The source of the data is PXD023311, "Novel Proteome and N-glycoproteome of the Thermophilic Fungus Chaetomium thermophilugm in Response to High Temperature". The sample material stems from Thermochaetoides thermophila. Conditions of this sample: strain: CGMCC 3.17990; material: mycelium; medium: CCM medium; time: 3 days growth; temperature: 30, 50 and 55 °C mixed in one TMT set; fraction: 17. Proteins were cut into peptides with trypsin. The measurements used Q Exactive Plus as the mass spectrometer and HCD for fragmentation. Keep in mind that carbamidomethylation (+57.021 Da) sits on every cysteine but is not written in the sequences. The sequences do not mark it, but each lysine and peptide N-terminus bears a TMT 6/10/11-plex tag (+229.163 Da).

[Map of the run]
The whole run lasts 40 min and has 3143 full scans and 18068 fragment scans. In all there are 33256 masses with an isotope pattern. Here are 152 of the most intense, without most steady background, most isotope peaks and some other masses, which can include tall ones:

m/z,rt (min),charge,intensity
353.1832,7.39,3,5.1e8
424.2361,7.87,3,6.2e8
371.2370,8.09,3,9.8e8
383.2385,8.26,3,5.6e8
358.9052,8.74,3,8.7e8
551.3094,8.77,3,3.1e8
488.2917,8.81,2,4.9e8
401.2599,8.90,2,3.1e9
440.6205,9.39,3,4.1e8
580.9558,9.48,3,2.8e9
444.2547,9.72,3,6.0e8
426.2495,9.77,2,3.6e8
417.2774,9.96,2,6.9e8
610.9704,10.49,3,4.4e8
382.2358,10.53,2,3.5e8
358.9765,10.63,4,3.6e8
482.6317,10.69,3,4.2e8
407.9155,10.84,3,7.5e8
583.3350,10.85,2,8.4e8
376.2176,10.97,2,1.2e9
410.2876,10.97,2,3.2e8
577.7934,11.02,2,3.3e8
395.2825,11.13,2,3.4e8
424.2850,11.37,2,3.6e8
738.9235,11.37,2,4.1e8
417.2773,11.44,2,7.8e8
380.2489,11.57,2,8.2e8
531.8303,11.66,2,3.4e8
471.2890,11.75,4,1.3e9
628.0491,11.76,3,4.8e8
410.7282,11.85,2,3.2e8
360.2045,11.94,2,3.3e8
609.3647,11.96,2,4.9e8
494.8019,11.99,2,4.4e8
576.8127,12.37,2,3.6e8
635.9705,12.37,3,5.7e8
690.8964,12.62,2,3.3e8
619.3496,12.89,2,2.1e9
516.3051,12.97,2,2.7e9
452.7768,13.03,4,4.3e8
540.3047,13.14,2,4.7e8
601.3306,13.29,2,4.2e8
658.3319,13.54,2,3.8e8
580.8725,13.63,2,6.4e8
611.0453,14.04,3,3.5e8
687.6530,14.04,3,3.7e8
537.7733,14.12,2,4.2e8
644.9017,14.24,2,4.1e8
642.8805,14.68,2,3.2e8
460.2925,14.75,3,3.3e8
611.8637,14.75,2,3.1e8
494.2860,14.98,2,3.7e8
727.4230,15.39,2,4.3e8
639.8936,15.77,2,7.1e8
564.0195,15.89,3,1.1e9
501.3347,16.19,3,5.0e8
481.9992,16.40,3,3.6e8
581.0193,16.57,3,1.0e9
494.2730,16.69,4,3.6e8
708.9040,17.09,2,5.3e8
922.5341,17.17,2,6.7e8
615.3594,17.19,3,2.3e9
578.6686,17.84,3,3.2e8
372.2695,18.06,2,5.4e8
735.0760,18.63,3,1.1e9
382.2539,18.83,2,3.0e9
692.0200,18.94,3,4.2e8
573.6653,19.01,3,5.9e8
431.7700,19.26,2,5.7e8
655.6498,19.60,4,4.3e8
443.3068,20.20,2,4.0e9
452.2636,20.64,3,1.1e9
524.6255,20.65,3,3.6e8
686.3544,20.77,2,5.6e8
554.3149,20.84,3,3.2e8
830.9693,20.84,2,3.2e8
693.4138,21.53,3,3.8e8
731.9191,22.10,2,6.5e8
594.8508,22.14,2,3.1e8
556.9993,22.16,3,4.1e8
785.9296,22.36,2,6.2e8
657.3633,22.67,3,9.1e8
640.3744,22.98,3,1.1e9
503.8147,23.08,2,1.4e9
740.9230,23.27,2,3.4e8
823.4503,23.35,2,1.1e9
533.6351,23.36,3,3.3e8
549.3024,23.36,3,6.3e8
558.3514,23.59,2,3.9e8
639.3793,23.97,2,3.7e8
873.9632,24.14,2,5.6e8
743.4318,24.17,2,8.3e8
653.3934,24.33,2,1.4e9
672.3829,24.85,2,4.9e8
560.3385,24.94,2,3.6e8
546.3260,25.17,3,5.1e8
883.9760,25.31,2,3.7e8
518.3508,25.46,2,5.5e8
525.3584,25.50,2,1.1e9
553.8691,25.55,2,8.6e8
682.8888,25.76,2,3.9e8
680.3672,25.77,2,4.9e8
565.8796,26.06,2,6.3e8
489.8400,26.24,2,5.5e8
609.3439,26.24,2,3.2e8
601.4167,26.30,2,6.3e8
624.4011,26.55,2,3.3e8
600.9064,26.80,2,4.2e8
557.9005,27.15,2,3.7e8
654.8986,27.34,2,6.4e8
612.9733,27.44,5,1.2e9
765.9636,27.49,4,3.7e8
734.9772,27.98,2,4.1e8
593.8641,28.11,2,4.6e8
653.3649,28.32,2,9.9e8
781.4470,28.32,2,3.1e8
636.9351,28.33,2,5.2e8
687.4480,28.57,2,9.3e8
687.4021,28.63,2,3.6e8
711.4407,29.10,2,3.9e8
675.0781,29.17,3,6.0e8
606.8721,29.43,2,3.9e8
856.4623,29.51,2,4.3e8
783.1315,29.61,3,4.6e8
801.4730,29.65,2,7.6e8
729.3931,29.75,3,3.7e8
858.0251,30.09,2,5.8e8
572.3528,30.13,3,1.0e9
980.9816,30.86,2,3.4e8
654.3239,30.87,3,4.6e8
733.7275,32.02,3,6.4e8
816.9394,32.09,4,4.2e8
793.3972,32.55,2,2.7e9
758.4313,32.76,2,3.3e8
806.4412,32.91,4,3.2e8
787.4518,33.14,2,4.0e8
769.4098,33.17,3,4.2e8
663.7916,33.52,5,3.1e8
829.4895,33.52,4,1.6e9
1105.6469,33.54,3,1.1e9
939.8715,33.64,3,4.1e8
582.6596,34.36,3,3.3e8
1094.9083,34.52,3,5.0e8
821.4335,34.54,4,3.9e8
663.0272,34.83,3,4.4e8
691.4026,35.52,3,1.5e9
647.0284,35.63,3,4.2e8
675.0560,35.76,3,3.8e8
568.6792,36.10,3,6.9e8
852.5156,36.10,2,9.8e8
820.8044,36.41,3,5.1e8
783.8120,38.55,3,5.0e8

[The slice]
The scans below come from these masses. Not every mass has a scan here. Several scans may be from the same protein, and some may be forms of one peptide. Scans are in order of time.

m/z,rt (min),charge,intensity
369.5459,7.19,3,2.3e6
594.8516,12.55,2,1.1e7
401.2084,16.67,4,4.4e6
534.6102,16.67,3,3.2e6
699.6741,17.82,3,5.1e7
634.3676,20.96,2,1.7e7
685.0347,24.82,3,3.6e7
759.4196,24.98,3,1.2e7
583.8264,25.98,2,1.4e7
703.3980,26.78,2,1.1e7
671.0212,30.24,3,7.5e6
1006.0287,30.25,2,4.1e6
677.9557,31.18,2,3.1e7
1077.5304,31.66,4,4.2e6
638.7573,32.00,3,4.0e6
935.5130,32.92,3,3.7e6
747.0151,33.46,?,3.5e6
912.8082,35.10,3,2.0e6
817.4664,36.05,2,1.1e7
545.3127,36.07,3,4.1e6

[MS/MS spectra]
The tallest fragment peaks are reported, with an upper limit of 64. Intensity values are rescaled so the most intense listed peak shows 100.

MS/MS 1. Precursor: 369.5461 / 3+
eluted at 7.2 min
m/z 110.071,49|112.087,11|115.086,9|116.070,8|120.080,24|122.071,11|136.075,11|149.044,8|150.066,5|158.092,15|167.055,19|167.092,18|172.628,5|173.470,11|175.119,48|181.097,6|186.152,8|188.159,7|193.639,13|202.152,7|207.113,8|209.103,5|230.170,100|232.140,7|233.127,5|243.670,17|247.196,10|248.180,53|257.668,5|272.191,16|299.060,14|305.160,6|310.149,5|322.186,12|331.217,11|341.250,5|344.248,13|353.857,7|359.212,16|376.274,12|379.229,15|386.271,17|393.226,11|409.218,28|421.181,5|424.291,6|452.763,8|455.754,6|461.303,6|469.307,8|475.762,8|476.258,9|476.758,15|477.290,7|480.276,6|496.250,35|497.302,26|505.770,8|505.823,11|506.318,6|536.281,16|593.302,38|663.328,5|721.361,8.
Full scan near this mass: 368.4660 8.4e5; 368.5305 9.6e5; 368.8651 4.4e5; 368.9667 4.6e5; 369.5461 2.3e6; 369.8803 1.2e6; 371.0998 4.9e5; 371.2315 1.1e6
Explained peaks: 112.09: imm. R-NH3; 120.08: imm. F; 158.09: y1-NH3; 175.12: y1; 193.64: b1²⁺; 230.17: whole tag; 257.67: b2²⁺; 305.16: y2-NH3; 322.19: y2; 386.27: b1; 393.23: b5²⁺; 409.22: y3; 496.25: y4; 497.30: b2-NH3; 593.30: y5; 721.36: y6
Candidate sequences:
1. RQPSSFR: 0.99
From: GST C-terminal domain-containing protein (CTHT_0030670, G0S446, Chaetomium thermophilum)

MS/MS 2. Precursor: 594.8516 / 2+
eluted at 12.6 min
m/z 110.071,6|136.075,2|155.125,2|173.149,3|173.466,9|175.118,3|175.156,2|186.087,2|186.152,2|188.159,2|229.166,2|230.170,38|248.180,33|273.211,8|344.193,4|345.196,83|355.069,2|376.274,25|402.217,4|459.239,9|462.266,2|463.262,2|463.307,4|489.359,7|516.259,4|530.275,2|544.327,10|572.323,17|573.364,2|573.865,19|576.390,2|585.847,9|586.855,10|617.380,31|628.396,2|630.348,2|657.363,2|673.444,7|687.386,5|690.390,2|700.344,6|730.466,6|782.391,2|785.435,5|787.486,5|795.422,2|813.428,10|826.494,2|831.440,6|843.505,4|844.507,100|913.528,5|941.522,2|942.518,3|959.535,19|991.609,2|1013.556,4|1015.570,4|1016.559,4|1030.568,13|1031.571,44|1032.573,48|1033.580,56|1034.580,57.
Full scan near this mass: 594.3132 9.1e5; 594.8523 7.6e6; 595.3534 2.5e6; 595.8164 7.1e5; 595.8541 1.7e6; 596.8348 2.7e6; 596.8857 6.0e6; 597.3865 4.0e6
Explained peaks: 230.17: whole tag; 345.20: b1; 376.27: y1; 402.22: b2; 459.24: b3; 463.31: y2; 544.33: a4; 572.32: b4; 585.85: precursor-H2O²⁺; 617.38: y4; 730.47: y5; 785.44: a7; 787.49: y6; 795.42: b7-H2O; 813.43: b7; 826.49: y7-H2O; 844.51: y7
Candidate sequences:
1. DGGIPGSK: 0.99
From: Gaba permease-like protein (CTHT_0007810, G0RYT3, Chaetomium thermophilum)

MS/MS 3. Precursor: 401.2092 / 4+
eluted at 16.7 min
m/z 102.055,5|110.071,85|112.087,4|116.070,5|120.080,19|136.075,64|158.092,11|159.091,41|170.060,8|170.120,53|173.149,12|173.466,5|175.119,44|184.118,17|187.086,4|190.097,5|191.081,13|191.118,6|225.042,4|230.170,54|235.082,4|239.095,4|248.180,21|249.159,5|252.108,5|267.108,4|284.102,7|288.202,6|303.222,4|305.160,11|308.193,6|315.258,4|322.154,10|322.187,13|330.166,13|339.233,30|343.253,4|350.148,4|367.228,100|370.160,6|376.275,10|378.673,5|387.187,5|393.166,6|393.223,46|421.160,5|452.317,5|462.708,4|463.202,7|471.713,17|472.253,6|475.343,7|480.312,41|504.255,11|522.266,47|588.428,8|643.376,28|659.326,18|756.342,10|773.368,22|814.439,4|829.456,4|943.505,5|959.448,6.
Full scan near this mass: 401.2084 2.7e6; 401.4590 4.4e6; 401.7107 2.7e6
Explained peaks: 102.06: imm. E; 110.07: imm. H; 112.09: imm. R-NH3; 120.08: imm. F; 136.08: imm. Y; 158.09: y1-NH3; 159.09: imm. W; 175.12: y1; 184.12: b1²⁺; 230.17: whole tag; 252.11: internal NH; 267.11: internal HE; 305.16: y2-NH3; 322.15: internal YW-CO; 322.19: y2; 330.17: y5²⁺; 339.23: a1; 350.15: internal YW; 367.23: b1; 378.67: y6-NH3²⁺; 387.19: y6²⁺; 393.22: y3; 452.32: a2; 471.71: y7-NH3²⁺; 472.25: b5²⁺; 480.31: b2; 504.26: y4-H2O; 522.27: y4; 643.38: b3; 659.33: y5; 756.34: y6-NH3; 773.37: y6; 829.46: b4; 943.51: b5; 959.45: y7
Candidate sequences:
1. HLYWNHEAFR: 0.99
From: GST C-terminal domain-containing protein (CTHT_0030670, G0S446, Chaetomium thermophilum)

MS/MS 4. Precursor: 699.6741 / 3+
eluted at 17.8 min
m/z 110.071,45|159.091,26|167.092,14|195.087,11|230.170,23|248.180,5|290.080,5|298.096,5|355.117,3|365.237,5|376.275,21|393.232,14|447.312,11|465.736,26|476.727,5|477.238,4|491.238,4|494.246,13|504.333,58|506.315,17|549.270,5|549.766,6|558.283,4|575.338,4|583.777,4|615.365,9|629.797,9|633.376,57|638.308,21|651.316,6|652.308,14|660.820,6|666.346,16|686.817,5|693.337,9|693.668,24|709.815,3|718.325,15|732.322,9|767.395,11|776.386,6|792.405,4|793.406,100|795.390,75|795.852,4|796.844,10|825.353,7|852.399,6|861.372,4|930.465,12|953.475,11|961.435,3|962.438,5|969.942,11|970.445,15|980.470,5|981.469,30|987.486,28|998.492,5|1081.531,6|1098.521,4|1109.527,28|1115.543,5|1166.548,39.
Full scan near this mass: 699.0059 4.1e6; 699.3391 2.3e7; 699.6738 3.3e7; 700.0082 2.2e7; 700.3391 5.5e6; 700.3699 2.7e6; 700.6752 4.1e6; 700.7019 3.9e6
Explained peaks: 110.07: imm. H; 159.09: imm. W; 167.09: internal GH-CO; 195.09: internal GH; 230.17: whole tag; 290.08: internal CE; 298.10: internal HC; 355.12: internal GHC; 365.24: a1; 376.28: y1; 393.23: b1; 447.31: y2; 465.74: y6²⁺; 494.25: y7²⁺; 504.33: y3; 506.32: b2; 549.27: y8-H2O²⁺; 549.77: y8-NH3²⁺; 615.37: y4-H2O; 633.38: y4; 651.32: y9²⁺; 652.31: b8²⁺; 666.35: b3; 693.34: precursor-H2O³⁺; 693.67: precursor-NH3³⁺; 732.32: b9²⁺; 767.40: a4; 776.39: y5-NH3; 793.41: y5; 795.39: b4; 795.85: y11²⁺; 796.84: b10²⁺; 825.35: b11²⁺; 852.40: y12²⁺; 930.47: y6; 953.48: a5; 981.47: b5; 987.49: y7; 1081.53: a6; 1098.52: y8-NH3; 1109.53: b6; 1115.54: y8; 1166.55: b7
Candidate sequences:
1. YICEWQGHCEGAK via the M+1 peak: 0.99
From: Endo-chitosanase (CTHT_0036340, G0S7C3, Chaetomium thermophilum)

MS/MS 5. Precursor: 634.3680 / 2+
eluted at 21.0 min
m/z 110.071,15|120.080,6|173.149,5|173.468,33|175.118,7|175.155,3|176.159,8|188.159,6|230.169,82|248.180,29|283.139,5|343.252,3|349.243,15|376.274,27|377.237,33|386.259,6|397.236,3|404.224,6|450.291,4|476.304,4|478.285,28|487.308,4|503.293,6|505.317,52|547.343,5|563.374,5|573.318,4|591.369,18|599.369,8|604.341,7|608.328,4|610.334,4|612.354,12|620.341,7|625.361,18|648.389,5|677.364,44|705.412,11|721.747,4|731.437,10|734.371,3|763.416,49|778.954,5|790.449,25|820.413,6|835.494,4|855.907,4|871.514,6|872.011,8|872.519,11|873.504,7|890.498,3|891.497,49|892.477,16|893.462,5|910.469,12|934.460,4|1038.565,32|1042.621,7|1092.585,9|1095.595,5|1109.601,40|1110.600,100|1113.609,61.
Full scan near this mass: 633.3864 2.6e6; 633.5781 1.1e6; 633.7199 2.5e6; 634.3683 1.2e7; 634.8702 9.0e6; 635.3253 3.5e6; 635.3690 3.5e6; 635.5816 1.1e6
Explained peaks: 120.08: imm. F; 230.17: whole tag; 349.24: a1; 376.27: y1; 377.24: b1; 450.29: a2; 478.29: b2; 487.31: y2-H2O; 505.32: y2; 563.37: a3; 591.37: b3; 620.34: y3; 625.36: precursor-H2O²⁺; 648.39: b4; 677.36: y4; 763.42: b5; 790.45: y5; 891.50: y6
Candidate sequences:
1. FTIGDEK: 0.99
From: hydroxyacylglutathione hydrolase (CTHT_0066070, G0SGE8, Chaetomium thermophilum)

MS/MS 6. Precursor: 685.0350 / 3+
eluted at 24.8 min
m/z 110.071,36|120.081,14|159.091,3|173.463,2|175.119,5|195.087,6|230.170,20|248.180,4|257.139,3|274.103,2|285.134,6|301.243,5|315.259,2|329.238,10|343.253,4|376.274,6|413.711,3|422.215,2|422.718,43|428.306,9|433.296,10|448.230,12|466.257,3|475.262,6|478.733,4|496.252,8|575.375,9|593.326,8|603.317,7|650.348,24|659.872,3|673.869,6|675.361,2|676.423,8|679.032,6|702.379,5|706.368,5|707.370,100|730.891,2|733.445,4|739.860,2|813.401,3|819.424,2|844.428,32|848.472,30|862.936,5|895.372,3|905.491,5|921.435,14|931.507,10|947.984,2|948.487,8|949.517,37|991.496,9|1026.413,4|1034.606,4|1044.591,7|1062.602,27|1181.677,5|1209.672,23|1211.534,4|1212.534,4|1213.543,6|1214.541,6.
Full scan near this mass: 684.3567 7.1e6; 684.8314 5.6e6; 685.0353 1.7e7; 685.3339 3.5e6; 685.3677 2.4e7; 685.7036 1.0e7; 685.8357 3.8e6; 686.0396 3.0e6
Explained peaks: 110.07: imm. H; 120.08: imm. F; 195.09: internal HG; 230.17: whole tag; 257.14: internal FH-CO; 274.10: internal TGD; 285.13: internal FH; 301.24: a1; 329.24: b1; 376.27: y1; 422.72: y6²⁺; 428.31: b2; 433.30: y2; 496.25: y7²⁺; 575.38: b3; 593.33: y3; 603.32: y9²⁺; 650.35: y4; 673.87: b10²⁺; 676.42: b4; 679.03: precursor-H2O³⁺; 702.38: b11²⁺; 707.37: y5; 730.89: b12²⁺; 733.45: b5; 739.86: y12²⁺; 813.40: y13²⁺; 844.43: y6; 848.47: b6; 862.94: y14²⁺; 931.51: b7-H2O; 949.52: b7; 991.50: y7; 1034.61: a8; 1044.59: b8-H2O; 1062.60: b8; 1181.68: a9; 1209.67: b9
Candidate sequences:
1. VVFTGDTLFHGGCGK: 0.99
From: hydroxyacylglutathione hydrolase (CTHT_0066070, G0SGE8, Chaetomium thermophilum)

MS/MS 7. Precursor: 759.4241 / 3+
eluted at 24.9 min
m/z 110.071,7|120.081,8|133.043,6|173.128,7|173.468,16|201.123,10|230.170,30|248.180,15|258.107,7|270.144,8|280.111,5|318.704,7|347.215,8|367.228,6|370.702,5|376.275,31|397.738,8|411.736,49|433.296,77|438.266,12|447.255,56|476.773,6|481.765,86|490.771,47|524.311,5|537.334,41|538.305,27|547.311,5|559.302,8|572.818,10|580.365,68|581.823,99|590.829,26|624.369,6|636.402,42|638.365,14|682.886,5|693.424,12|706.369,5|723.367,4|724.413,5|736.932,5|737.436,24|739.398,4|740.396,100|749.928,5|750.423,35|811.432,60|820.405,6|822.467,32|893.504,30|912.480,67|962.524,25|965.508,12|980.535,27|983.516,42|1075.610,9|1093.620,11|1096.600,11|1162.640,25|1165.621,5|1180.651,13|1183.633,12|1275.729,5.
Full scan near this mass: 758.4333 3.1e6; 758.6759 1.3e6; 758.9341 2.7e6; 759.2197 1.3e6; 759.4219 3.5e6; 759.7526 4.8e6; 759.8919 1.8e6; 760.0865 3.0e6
Explained peaks: 110.07: imm. H; 120.08: imm. F; 133.04: imm. C(cam); 173.13: internal SL-CO; 201.12: internal SL; 230.17: whole tag; 258.11: internal GEA; 318.70: b4²⁺; 347.22: b5²⁺; 367.23: b1; 370.70: y4²⁺; 376.28: y1; 411.74: b6²⁺; 433.30: y2; 438.27: b2; 447.26: b7²⁺; 481.77: b8-H2O²⁺; 490.77: b8²⁺; 537.33: b3; 538.31: b9-H2O²⁺; 547.31: b9²⁺; 580.37: y3; 581.82: b10-H2O²⁺; 590.83: b10²⁺; 636.40: b4; 638.37: b11-H2O²⁺; 682.89: b12²⁺; 693.42: b5; 723.37: y4-NH3; 724.41: b13-H2O²⁺; 740.40: y4; 811.43: y5; 822.47: b6; 893.50: b7; 912.48: y6; 962.52: b8-H2O; 965.51: y7-H2O; 980.54: b8; 983.52: y7; 1075.61: b9-H2O; 1093.62: b9; 1096.60: y8; 1162.64: b10-H2O; 1165.62: y9-H2O; 1180.65: b10; 1183.63: y9; 1275.73: b11-H2O
Candidate sequences:
1. HAVVGEASLSLATACFGK: 0.90
From: Endo-chitosanase (CTHT_0036340, G0S7C3, Chaetomium thermophilum)

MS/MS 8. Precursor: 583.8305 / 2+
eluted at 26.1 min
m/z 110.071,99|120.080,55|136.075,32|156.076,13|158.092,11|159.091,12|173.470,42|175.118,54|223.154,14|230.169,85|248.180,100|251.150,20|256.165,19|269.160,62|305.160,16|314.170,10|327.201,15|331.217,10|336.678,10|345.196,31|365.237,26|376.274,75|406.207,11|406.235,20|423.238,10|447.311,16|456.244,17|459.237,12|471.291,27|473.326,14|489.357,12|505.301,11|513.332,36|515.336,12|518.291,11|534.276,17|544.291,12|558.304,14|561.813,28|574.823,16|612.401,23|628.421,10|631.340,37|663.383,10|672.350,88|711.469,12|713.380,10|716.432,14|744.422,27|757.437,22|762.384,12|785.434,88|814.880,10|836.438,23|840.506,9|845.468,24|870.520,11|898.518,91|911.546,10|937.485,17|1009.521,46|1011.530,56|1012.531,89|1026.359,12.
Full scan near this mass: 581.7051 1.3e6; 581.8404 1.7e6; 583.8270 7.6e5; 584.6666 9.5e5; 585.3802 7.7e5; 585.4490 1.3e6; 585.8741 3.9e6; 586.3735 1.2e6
Explained peaks: 120.08: imm. F; 158.09: y1-NH3; 159.09: imm. W; 175.12: y1; 230.17: whole tag; 305.16: y2-NH3; 331.22: b1; 406.21: y3-NH3; 423.24: y3; 574.82: precursor-H2O²⁺; 631.34: b4; 716.43: a5; 744.42: b5; 762.38: y6-NH3; 836.44: y7; 845.47: b6
Candidate sequences:
1. TGWGITFR: 0.99
From: Uncharacterized protein (CTHT_0022450, G0S439, Chaetomium thermophilum)

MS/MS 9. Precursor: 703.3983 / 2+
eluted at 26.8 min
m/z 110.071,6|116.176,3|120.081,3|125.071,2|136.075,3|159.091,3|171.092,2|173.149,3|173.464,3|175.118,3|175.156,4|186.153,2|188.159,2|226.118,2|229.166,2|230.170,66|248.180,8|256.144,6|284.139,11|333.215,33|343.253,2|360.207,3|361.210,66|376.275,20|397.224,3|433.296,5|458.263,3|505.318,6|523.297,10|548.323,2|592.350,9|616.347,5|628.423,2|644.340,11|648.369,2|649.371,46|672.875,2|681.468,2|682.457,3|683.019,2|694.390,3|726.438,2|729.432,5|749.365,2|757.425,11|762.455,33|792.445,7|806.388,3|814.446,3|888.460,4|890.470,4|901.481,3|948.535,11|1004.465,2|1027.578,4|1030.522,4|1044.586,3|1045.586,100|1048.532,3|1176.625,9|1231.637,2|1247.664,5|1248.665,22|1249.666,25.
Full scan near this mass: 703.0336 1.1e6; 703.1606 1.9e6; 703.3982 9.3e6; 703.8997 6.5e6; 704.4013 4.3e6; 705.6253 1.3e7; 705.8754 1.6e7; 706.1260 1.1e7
Explained peaks: 159.09: imm. W; 230.17: whole tag; 256.14: internal PW-CO; 284.14: internal PW; 333.22: a1; 361.21: b1; 376.28: y1; 397.22: internal PWL; 458.26: b2; 505.32: y2; 523.30: y7²⁺; 592.35: y3; 616.35: a3; 644.34: b3; 649.37: y4; 694.39: precursor-H2O²⁺; 729.43: a4; 757.43: b4; 762.46: y5; 814.45: b5; 901.48: b6; 948.54: y6; 1027.58: y7-H2O; 1030.52: b7; 1045.59: y7
Candidate sequences:
1. MPWLGSEK: 0.99
From: 3-hydroxyacyl-CoA dehydrogenase-like protein (CTHT_0034930, G0S6H4, Chaetomium thermophilum)

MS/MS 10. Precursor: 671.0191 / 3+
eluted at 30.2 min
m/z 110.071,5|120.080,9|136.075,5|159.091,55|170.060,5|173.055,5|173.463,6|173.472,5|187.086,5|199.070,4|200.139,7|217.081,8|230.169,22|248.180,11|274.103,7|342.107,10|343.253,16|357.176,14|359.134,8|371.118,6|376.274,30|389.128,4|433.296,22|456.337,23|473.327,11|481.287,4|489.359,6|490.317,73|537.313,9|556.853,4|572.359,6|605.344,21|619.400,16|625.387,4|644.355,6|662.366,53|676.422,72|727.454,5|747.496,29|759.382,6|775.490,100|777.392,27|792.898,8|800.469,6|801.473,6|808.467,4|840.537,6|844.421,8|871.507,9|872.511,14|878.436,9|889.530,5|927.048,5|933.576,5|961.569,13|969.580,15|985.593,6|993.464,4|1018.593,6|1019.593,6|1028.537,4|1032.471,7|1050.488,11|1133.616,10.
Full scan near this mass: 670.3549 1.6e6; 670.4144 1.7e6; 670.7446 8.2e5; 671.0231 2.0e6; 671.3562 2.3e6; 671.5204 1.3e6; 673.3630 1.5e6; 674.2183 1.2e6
Explained peaks: 136.08: imm. Y; 159.09: imm. W; 173.06: internal GD; 199.07: internal DT-H2O; 217.08: internal DT; 230.17: whole tag; 274.10: internal GDT; 343.25: b1; 359.13: internal WGD; 376.27: y1; 389.13: internal GDTN[Deamidated]; 433.30: y2; 456.34: b2; 490.32: y3; 605.34: y4; 619.40: b3; 644.36: y5-H2O; 662.37: y5; 676.42: b4; 747.50: a5; 759.38: y6-H2O; 775.49: b5; 777.39: y6; 878.44: y7; 933.58: a6; 961.57: b6; 993.46: y8; 1018.59: b7; 1019.59: b7 iso1; 1032.47: y9-H2O; 1050.49: y9; 1133.62: b8
Candidate sequences:
1. LIYGVWGDTN[Deamidated]GDGGK: 0.99
From: Endo-chitosanase (CTHT_0036340, G0S7C3, Chaetomium thermophilum)

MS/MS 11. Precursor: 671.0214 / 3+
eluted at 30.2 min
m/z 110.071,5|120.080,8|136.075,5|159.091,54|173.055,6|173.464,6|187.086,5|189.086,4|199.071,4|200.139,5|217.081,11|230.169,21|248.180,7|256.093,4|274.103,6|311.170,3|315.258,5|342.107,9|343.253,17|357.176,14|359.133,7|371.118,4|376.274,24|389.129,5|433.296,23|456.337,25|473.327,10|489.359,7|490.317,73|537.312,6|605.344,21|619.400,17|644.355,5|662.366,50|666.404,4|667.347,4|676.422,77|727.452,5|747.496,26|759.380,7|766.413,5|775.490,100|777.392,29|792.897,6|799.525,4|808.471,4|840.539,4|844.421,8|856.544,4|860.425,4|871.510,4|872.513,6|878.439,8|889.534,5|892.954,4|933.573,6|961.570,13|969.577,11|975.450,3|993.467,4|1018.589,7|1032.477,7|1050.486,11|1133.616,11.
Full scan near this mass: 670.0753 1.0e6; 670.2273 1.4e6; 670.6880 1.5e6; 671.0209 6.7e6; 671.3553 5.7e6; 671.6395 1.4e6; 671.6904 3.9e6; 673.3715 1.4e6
The same precursor as scan 10 and at about the same time. Recurring here: scan 10's y2, y3, y4, y5, y6, y7, y8 and y9.
Explained peaks: 136.08: imm. Y; 159.09: imm. W; 173.06: internal GD; 189.09: internal DT-CO; 199.07: internal DT-H2O; 217.08: internal DT; 230.17: whole tag; 256.09: internal GDT-H2O; 274.10: internal GDT; 315.26: a1; 343.25: b1; 359.13: internal WGD; 376.27: y1; 389.13: internal GDTN[Deamidated]; 433.30: y2; 456.34: b2; 490.32: y3; 605.34: y4; 619.40: b3; 644.36: y5-H2O; 662.37: y5; 676.42: b4; 747.50: a5; 759.38: y6-H2O; 775.49: b5; 777.39: y6; 860.43: y7-H2O; 878.44: y7; 933.57: a6; 961.57: b6; 975.45: y8-H2O; 993.47: y8; 1018.59: b7; 1032.48: y9-H2O; 1050.49: y9; 1133.62: b8
Candidate sequences:
1. LIYGVWGDTN[Deamidated]GDGGK: 0.99
From: Endo-chitosanase (CTHT_0036340, G0S7C3, Chaetomium thermophilum)

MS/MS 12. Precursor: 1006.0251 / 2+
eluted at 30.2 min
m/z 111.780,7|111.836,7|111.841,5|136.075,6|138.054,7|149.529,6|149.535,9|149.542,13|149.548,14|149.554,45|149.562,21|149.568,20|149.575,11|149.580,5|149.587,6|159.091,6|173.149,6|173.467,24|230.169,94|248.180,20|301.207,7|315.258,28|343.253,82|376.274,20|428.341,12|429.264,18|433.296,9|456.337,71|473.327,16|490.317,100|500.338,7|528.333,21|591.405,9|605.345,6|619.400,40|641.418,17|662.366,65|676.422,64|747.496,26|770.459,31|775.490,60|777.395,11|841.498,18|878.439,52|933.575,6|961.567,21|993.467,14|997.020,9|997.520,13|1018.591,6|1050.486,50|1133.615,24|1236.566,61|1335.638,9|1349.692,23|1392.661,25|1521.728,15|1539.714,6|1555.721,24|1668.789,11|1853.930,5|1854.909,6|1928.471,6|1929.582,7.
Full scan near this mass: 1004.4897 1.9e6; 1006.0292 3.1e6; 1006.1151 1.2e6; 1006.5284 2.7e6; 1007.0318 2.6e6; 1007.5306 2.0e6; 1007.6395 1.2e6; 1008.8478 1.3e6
The same neutral mass as scan 10, in a different charge state and at about the same time. Recurring here: scan 10's y2, y3, y4, y5, y6, y7, y8 and y9.
Explained peaks: 136.08: imm. Y; 159.09: imm. W; 230.17: whole tag; 315.26: a1; 343.25: b1; 376.27: y1; 428.34: a2; 433.30: y2; 456.34: b2; 490.32: y3; 591.41: a3; 605.35: y4; 619.40: b3; 662.37: y5; 676.42: b4; 747.50: a5; 775.49: b5; 777.40: y6; 878.44: y7; 933.58: a6; 961.57: b6; 993.47: y8; 997.02: precursor-H2O²⁺; 997.52: precursor-NH3²⁺; 1018.59: b7; 1050.49: y9; 1133.62: b8; 1236.57: y10; 1335.64: y11; 1349.69: b10; 1392.66: y12; 1521.73: b12; 1555.72: y13; 1668.79: y14
Candidate sequences:
1. LIYGVWGDTN[Deamidated]GDGGK: 0.99
From: Endo-chitosanase (CTHT_0036340, G0S7C3, Chaetomium thermophilum)

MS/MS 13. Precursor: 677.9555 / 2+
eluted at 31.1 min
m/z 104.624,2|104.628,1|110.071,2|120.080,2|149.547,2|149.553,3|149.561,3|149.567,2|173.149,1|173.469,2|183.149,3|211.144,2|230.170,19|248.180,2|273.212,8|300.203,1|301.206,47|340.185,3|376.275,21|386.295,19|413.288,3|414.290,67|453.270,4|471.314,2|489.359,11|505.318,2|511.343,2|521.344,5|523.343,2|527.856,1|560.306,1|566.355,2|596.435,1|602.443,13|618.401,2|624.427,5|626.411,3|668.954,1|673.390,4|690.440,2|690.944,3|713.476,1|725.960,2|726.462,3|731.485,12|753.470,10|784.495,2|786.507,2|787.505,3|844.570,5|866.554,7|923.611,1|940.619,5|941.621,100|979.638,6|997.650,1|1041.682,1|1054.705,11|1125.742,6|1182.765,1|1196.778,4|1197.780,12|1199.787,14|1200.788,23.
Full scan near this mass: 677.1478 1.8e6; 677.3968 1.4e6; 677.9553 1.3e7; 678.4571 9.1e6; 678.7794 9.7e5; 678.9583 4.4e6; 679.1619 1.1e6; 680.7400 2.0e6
Explained peaks: 183.15: internal IP-CO; 211.14: internal IP; 230.17: whole tag; 273.21: a1; 301.21: b1; 340.19: internal PIE; 376.28: y1; 386.30: a2; 414.29: b2; 453.27: internal IPIE; 471.31: y6²⁺; 489.36: y2; 511.34: b3; 527.86: y7²⁺; 566.36: internal PIELL; 596.44: a4; 602.44: y3; 624.43: b4; 668.95: precursor-H2O²⁺; 713.48: y4-H2O; 731.49: y4; 753.47: b5; 844.57: y5; 866.55: b6; 923.61: y6-H2O; 941.62: y6; 979.64: b7; 1054.71: y7
Candidate sequences:
1. AIPIELLK: 0.99
From: Uncharacterized protein (CTHT_0022450, G0S439, Chaetomium thermophilum)

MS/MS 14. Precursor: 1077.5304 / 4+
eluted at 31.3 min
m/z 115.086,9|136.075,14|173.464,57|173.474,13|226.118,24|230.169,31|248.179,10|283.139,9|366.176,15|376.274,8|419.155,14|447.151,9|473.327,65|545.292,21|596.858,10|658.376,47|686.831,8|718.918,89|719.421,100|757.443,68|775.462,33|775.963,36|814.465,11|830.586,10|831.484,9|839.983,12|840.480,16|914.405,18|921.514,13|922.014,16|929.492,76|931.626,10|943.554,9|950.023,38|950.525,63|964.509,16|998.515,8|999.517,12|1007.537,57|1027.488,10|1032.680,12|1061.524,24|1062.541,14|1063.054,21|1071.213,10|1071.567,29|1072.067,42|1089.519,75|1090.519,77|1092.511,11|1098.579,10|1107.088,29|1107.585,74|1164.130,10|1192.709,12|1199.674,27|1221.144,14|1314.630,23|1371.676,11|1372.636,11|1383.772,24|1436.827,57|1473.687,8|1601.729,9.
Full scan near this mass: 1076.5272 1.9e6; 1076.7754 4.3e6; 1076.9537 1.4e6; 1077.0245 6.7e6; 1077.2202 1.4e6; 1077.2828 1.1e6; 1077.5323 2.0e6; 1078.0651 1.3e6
Explained peaks: none made
Candidate sequences: unknown

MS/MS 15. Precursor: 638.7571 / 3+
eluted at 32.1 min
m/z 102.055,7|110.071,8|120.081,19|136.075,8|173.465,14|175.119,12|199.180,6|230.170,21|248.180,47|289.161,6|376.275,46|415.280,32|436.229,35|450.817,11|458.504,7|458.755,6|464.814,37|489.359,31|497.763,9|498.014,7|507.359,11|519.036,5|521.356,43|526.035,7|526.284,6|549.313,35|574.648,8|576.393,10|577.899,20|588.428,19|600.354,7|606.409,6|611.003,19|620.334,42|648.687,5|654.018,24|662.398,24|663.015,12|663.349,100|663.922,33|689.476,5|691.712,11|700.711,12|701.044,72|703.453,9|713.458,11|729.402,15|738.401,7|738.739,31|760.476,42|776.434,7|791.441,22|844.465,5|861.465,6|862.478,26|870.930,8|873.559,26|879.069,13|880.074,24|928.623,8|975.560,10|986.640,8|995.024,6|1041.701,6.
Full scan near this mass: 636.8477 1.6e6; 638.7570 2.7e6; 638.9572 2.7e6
Explained peaks: 102.06: imm. E; 230.17: whole tag; 376.28: y1; 415.28: b3²⁺; 464.81: b4²⁺; 489.36: y2; 521.36: b5²⁺; 577.90: b6²⁺; 588.43: y3; 606.41: b7²⁺; 663.92: b8²⁺; 703.45: y4; 713.46: b9²⁺; 760.48: y5; 873.56: y6; 928.62: b4; 986.64: y7; 1041.70: b5
Candidate sequences:
1. KLEVILGDVIK: 0.99
From: Dimethyladenosine transferase (DIM1, G0SEH7, Chaetomium thermophilum)

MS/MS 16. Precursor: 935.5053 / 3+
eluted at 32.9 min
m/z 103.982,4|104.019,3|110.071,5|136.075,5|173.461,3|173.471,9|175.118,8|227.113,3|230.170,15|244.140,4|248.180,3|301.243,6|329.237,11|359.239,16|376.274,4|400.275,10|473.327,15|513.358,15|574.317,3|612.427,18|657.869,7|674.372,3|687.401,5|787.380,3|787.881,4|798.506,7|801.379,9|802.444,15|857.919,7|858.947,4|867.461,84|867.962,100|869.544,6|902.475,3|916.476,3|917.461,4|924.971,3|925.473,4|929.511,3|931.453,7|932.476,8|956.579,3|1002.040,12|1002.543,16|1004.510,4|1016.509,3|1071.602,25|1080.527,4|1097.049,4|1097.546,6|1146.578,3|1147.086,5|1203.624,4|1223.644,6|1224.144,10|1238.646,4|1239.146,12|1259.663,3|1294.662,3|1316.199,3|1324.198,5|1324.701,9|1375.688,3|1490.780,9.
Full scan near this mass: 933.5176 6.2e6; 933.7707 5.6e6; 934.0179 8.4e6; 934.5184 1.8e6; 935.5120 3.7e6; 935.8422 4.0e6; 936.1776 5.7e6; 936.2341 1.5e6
Explained peaks: 136.08: imm. Y; 175.12: y1; 230.17: whole tag; 244.14: internal SR; 301.24: a1; 329.24: b1; 359.24: y3; 400.28: b2; 513.36: b3; 612.43: b4; 657.87: b10²⁺; 798.51: b5; 802.44: y7; 858.95: y15-NH3²⁺; 867.46: y15²⁺; 867.96: y15²⁺ iso1; 869.54: b6; 917.46: y8; 924.97: y16²⁺; 925.47: y16²⁺ iso1; 929.51: precursor-H2O³⁺; 956.58: b7; 1002.04: b16²⁺; 1002.54: b16²⁺ iso1; 1071.60: b8; 1080.53: y9; 1097.05: y19²⁺; 1097.55: y19²⁺ iso1; 1146.58: y20²⁺; 1147.09: y20²⁺ iso1; 1223.64: b20²⁺; 1224.14: b20²⁺ iso1; 1238.65: y22²⁺; 1239.15: y22²⁺ iso1; 1294.66: y11; 1490.78: y13
Candidate sequences:
1. VALVWASN[Deamidated]SRPVTIYDISQDALR: 0.99
From: 3-hydroxyacyl-CoA dehydrogenase-like protein (CTHT_0034930, G0S6H4, Chaetomium thermophilum)

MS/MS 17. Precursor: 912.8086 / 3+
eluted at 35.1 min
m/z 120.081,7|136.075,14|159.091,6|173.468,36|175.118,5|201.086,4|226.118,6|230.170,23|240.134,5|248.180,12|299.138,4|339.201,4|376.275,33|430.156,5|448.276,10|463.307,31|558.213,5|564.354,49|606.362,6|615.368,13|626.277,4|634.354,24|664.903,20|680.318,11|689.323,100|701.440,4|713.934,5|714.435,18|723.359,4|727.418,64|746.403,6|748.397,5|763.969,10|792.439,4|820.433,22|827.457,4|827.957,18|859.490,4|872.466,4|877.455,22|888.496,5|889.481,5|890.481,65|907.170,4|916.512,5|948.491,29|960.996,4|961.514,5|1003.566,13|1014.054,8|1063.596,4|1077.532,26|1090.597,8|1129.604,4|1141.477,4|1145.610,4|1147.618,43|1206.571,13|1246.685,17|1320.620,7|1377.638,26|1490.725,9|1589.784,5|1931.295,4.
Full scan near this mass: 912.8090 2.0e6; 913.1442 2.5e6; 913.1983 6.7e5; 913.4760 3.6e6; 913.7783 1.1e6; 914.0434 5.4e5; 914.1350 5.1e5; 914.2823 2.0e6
Explained peaks: 120.08: imm. F; 136.08: imm. Y; 159.09: imm. W; 201.09: internal AE; 230.17: whole tag; 376.28: y1; 430.16: internal EENG; 448.28: b2; 463.31: y2; 564.35: y3; 606.36: a3; 634.35: b3; 727.42: y4; 792.44: a4; 820.43: b4; 872.47: y5-H2O; 877.46: b5; 890.48: y5; 948.49: b6; 1003.57: y6; 1077.53: b7; 1090.60: y7; 1129.60: y8-H2O; 1147.62: y8; 1206.57: b8; 1246.69: y9; 1320.62: b9; 1377.64: b10; 1490.73: b11; 1589.78: b12
Candidate sequences:
1. FAWWGAEENGLVGSLYYTSK: 0.99
From: Peptide hydrolase (CTHT_0050060, G0SBF2, Chaetomium thermophilum)

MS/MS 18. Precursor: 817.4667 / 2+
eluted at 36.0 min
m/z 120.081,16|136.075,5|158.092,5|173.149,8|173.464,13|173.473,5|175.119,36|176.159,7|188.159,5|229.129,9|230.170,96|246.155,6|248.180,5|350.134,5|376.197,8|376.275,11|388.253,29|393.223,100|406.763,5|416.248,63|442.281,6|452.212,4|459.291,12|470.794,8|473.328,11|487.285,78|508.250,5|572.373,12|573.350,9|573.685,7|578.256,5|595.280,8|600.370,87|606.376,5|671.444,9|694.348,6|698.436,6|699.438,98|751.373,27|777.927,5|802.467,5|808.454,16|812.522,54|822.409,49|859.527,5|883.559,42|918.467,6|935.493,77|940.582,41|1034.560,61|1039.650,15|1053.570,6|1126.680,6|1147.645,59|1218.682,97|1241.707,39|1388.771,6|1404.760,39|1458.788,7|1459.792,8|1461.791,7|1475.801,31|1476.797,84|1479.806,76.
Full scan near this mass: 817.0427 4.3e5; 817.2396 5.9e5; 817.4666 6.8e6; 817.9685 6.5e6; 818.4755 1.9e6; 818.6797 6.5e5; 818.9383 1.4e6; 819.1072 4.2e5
Explained peaks: 120.08: imm. F; 158.09: y1-NH3; 175.12: y1; 229.13: y2-NH3; 230.17: whole tag; 246.16: y2; 350.13: internal SDF; 388.25: a1; 393.22: y3; 416.25: b1; 459.29: a2; 487.29: b2; 508.25: y4; 572.37: a3; 578.26: y5-NH3; 595.28: y5; 600.37: b3; 671.44: a4; 694.35: y6; 699.44: b4; 751.37: y7; 808.45: precursor-H2O²⁺; 812.52: b5; 822.41: y8; 883.56: b6; 918.47: y9-NH3; 935.49: y9; 940.58: b7; 1034.56: y10; 1039.65: b8; 1126.68: b9; 1147.65: y11; 1218.68: y12; 1241.71: b10; 1388.77: b11
Candidate sequences:
1. WALVLAGVSDFAR: 0.99
From: Mitochondrial pyruvate carrier (CTHT_0014330, G0S1P4, Chaetomium thermophilum)

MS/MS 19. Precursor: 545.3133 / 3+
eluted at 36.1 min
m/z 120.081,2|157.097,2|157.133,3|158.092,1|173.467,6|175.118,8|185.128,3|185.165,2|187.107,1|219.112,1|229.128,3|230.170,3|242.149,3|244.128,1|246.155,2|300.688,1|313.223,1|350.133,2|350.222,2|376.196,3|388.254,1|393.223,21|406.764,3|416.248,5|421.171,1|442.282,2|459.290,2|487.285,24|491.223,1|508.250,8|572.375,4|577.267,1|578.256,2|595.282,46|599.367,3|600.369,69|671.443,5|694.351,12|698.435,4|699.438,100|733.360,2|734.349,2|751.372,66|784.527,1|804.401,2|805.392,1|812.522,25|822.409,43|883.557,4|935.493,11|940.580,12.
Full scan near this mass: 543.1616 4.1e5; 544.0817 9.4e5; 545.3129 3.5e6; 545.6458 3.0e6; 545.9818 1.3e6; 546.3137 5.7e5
The same neutral mass as scan 18, at another charge and at about the same time. The peaks in common include that scan's y2, y3, y4, y5, y6, y7, y8 and y9.
Explained peaks: 120.08: imm. F; 157.10: internal GV; 157.13: internal AL-CO; 158.09: y1-NH3; 175.12: y1; 185.13: internal AL; 187.11: internal VS; 219.11: internal FA; 229.13: y2-NH3; 230.17: whole tag; 242.15: internal LAG; 244.13: internal GVS; 246.16: y2; 350.13: internal SDF; 388.25: a1; 393.22: y3; 416.25: b1; 421.17: internal SDFA; 459.29: a2; 487.29: b2; 491.22: y4-NH3; 508.25: y4; 572.38: a3; 577.27: y5-H2O; 578.26: y5-NH3; 595.28: y5; 600.37: b3; 671.44: a4; 694.35: y6; 699.44: b4; 733.36: y7-H2O; 734.35: y7-NH3; 751.37: y7; 784.53: a5; 804.40: y8-H2O; 812.52: b5; 822.41: y8; 883.56: b6; 935.49: y9; 940.58: b7
Candidate sequences:
1. WALVLAGVSDFAR: 0.99
From: Mitochondrial pyruvate carrier (CTHT_0014330, G0S1P4, Chaetomium thermophilum)

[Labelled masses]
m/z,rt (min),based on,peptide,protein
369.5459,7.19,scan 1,RQPSSFR,GST C-terminal domain-containing protein (G0S446)
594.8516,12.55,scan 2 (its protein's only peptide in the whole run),DGGIPGSK,Gaba permease-like protein (G0RYT3) (rests on one peptide)
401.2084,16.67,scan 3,HLYWNHEAFR,GST C-terminal domain-containing protein (G0S446)
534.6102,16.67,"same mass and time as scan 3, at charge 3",HLYWNHEAFR,GST C-terminal domain-containing protein (G0S446)
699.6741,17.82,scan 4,YICEWQGHCEGAK via the M+1 peak,Endo-chitosanase (G0S7C3)
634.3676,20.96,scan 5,FTIGDEK,hydroxyacylglutathione hydrolase (G0SGE8)
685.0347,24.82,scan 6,VVFTGDTLFHGGCGK,hydroxyacylglutathione hydrolase (G0SGE8)
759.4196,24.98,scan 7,HAVVGEASLSLATACFGK,Endo-chitosanase (G0S7C3)
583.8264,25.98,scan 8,TGWGITFR,Uncharacterized protein (G0S439)
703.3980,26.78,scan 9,MPWLGSEK,3-hydroxyacyl-CoA dehydrogenase-like protein (G0S6H4)
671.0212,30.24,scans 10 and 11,LIYGVWGDTN[Deamidated]GDGGK,Endo-chitosanase (G0S7C3)
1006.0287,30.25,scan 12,LIYGVWGDTN[Deamidated]GDGGK,Endo-chitosanase (G0S7C3)
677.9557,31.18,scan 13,AIPIELLK,Uncharacterized protein (G0S439)
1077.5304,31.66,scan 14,no label,-
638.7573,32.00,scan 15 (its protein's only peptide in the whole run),KLEVILGDVIK,DIM1 (rests on one peptide)
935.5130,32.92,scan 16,VALVWASN[Deamidated]SRPVTIYDISQDALR,3-hydroxyacyl-CoA dehydrogenase-like protein (G0S6H4)
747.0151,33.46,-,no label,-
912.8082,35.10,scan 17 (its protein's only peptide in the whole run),FAWWGAEENGLVGSLYYTSK,Peptide hydrolase (G0SBF2) (rests on one peptide)
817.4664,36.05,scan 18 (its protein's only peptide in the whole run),WALVLAGVSDFAR,Mitochondrial pyruvate carrier (G0S1P4) (rests on one peptide)
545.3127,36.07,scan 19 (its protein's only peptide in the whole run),WALVLAGVSDFAR,Mitochondrial pyruvate carrier (G0S1P4) (rests on one peptide)

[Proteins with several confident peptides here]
- Scans 1 and 3: 2 peptides of GST C-terminal domain-containing protein (CTHT_0030670, G0S446, Chaetomium thermophilum). These scans cover residues 26-32 and 224-233 of its 315 residues.
- Scans 4, 7, 10, 11 and 12: 3 peptides of Endo-chitosanase (CTHT_0036340, G0S7C3, Chaetomium thermophilum). These scans cover residues 170-202 and 400-412 of its 468 residues.
- Scans 5 and 6: 2 peptides of hydroxyacylglutathione hydrolase (CTHT_0066070, G0SGE8, Chaetomium thermophilum). These scans cover residues 133-147 and 213-219 of its 511 residues.
- Scans 8 and 13: 2 peptides of Uncharacterized protein (CTHT_0022450, G0S439, Chaetomium thermophilum). These scans cover residues 69-76 and 155-162 of its 289 residues.
- Scans 9 and 16: 2 peptides of 3-hydroxyacyl-CoA dehydrogenase-like protein (CTHT_0034930, G0S6H4, Chaetomium thermophilum). These scans cover residues 110-132 and 361-368 of its 418 residues.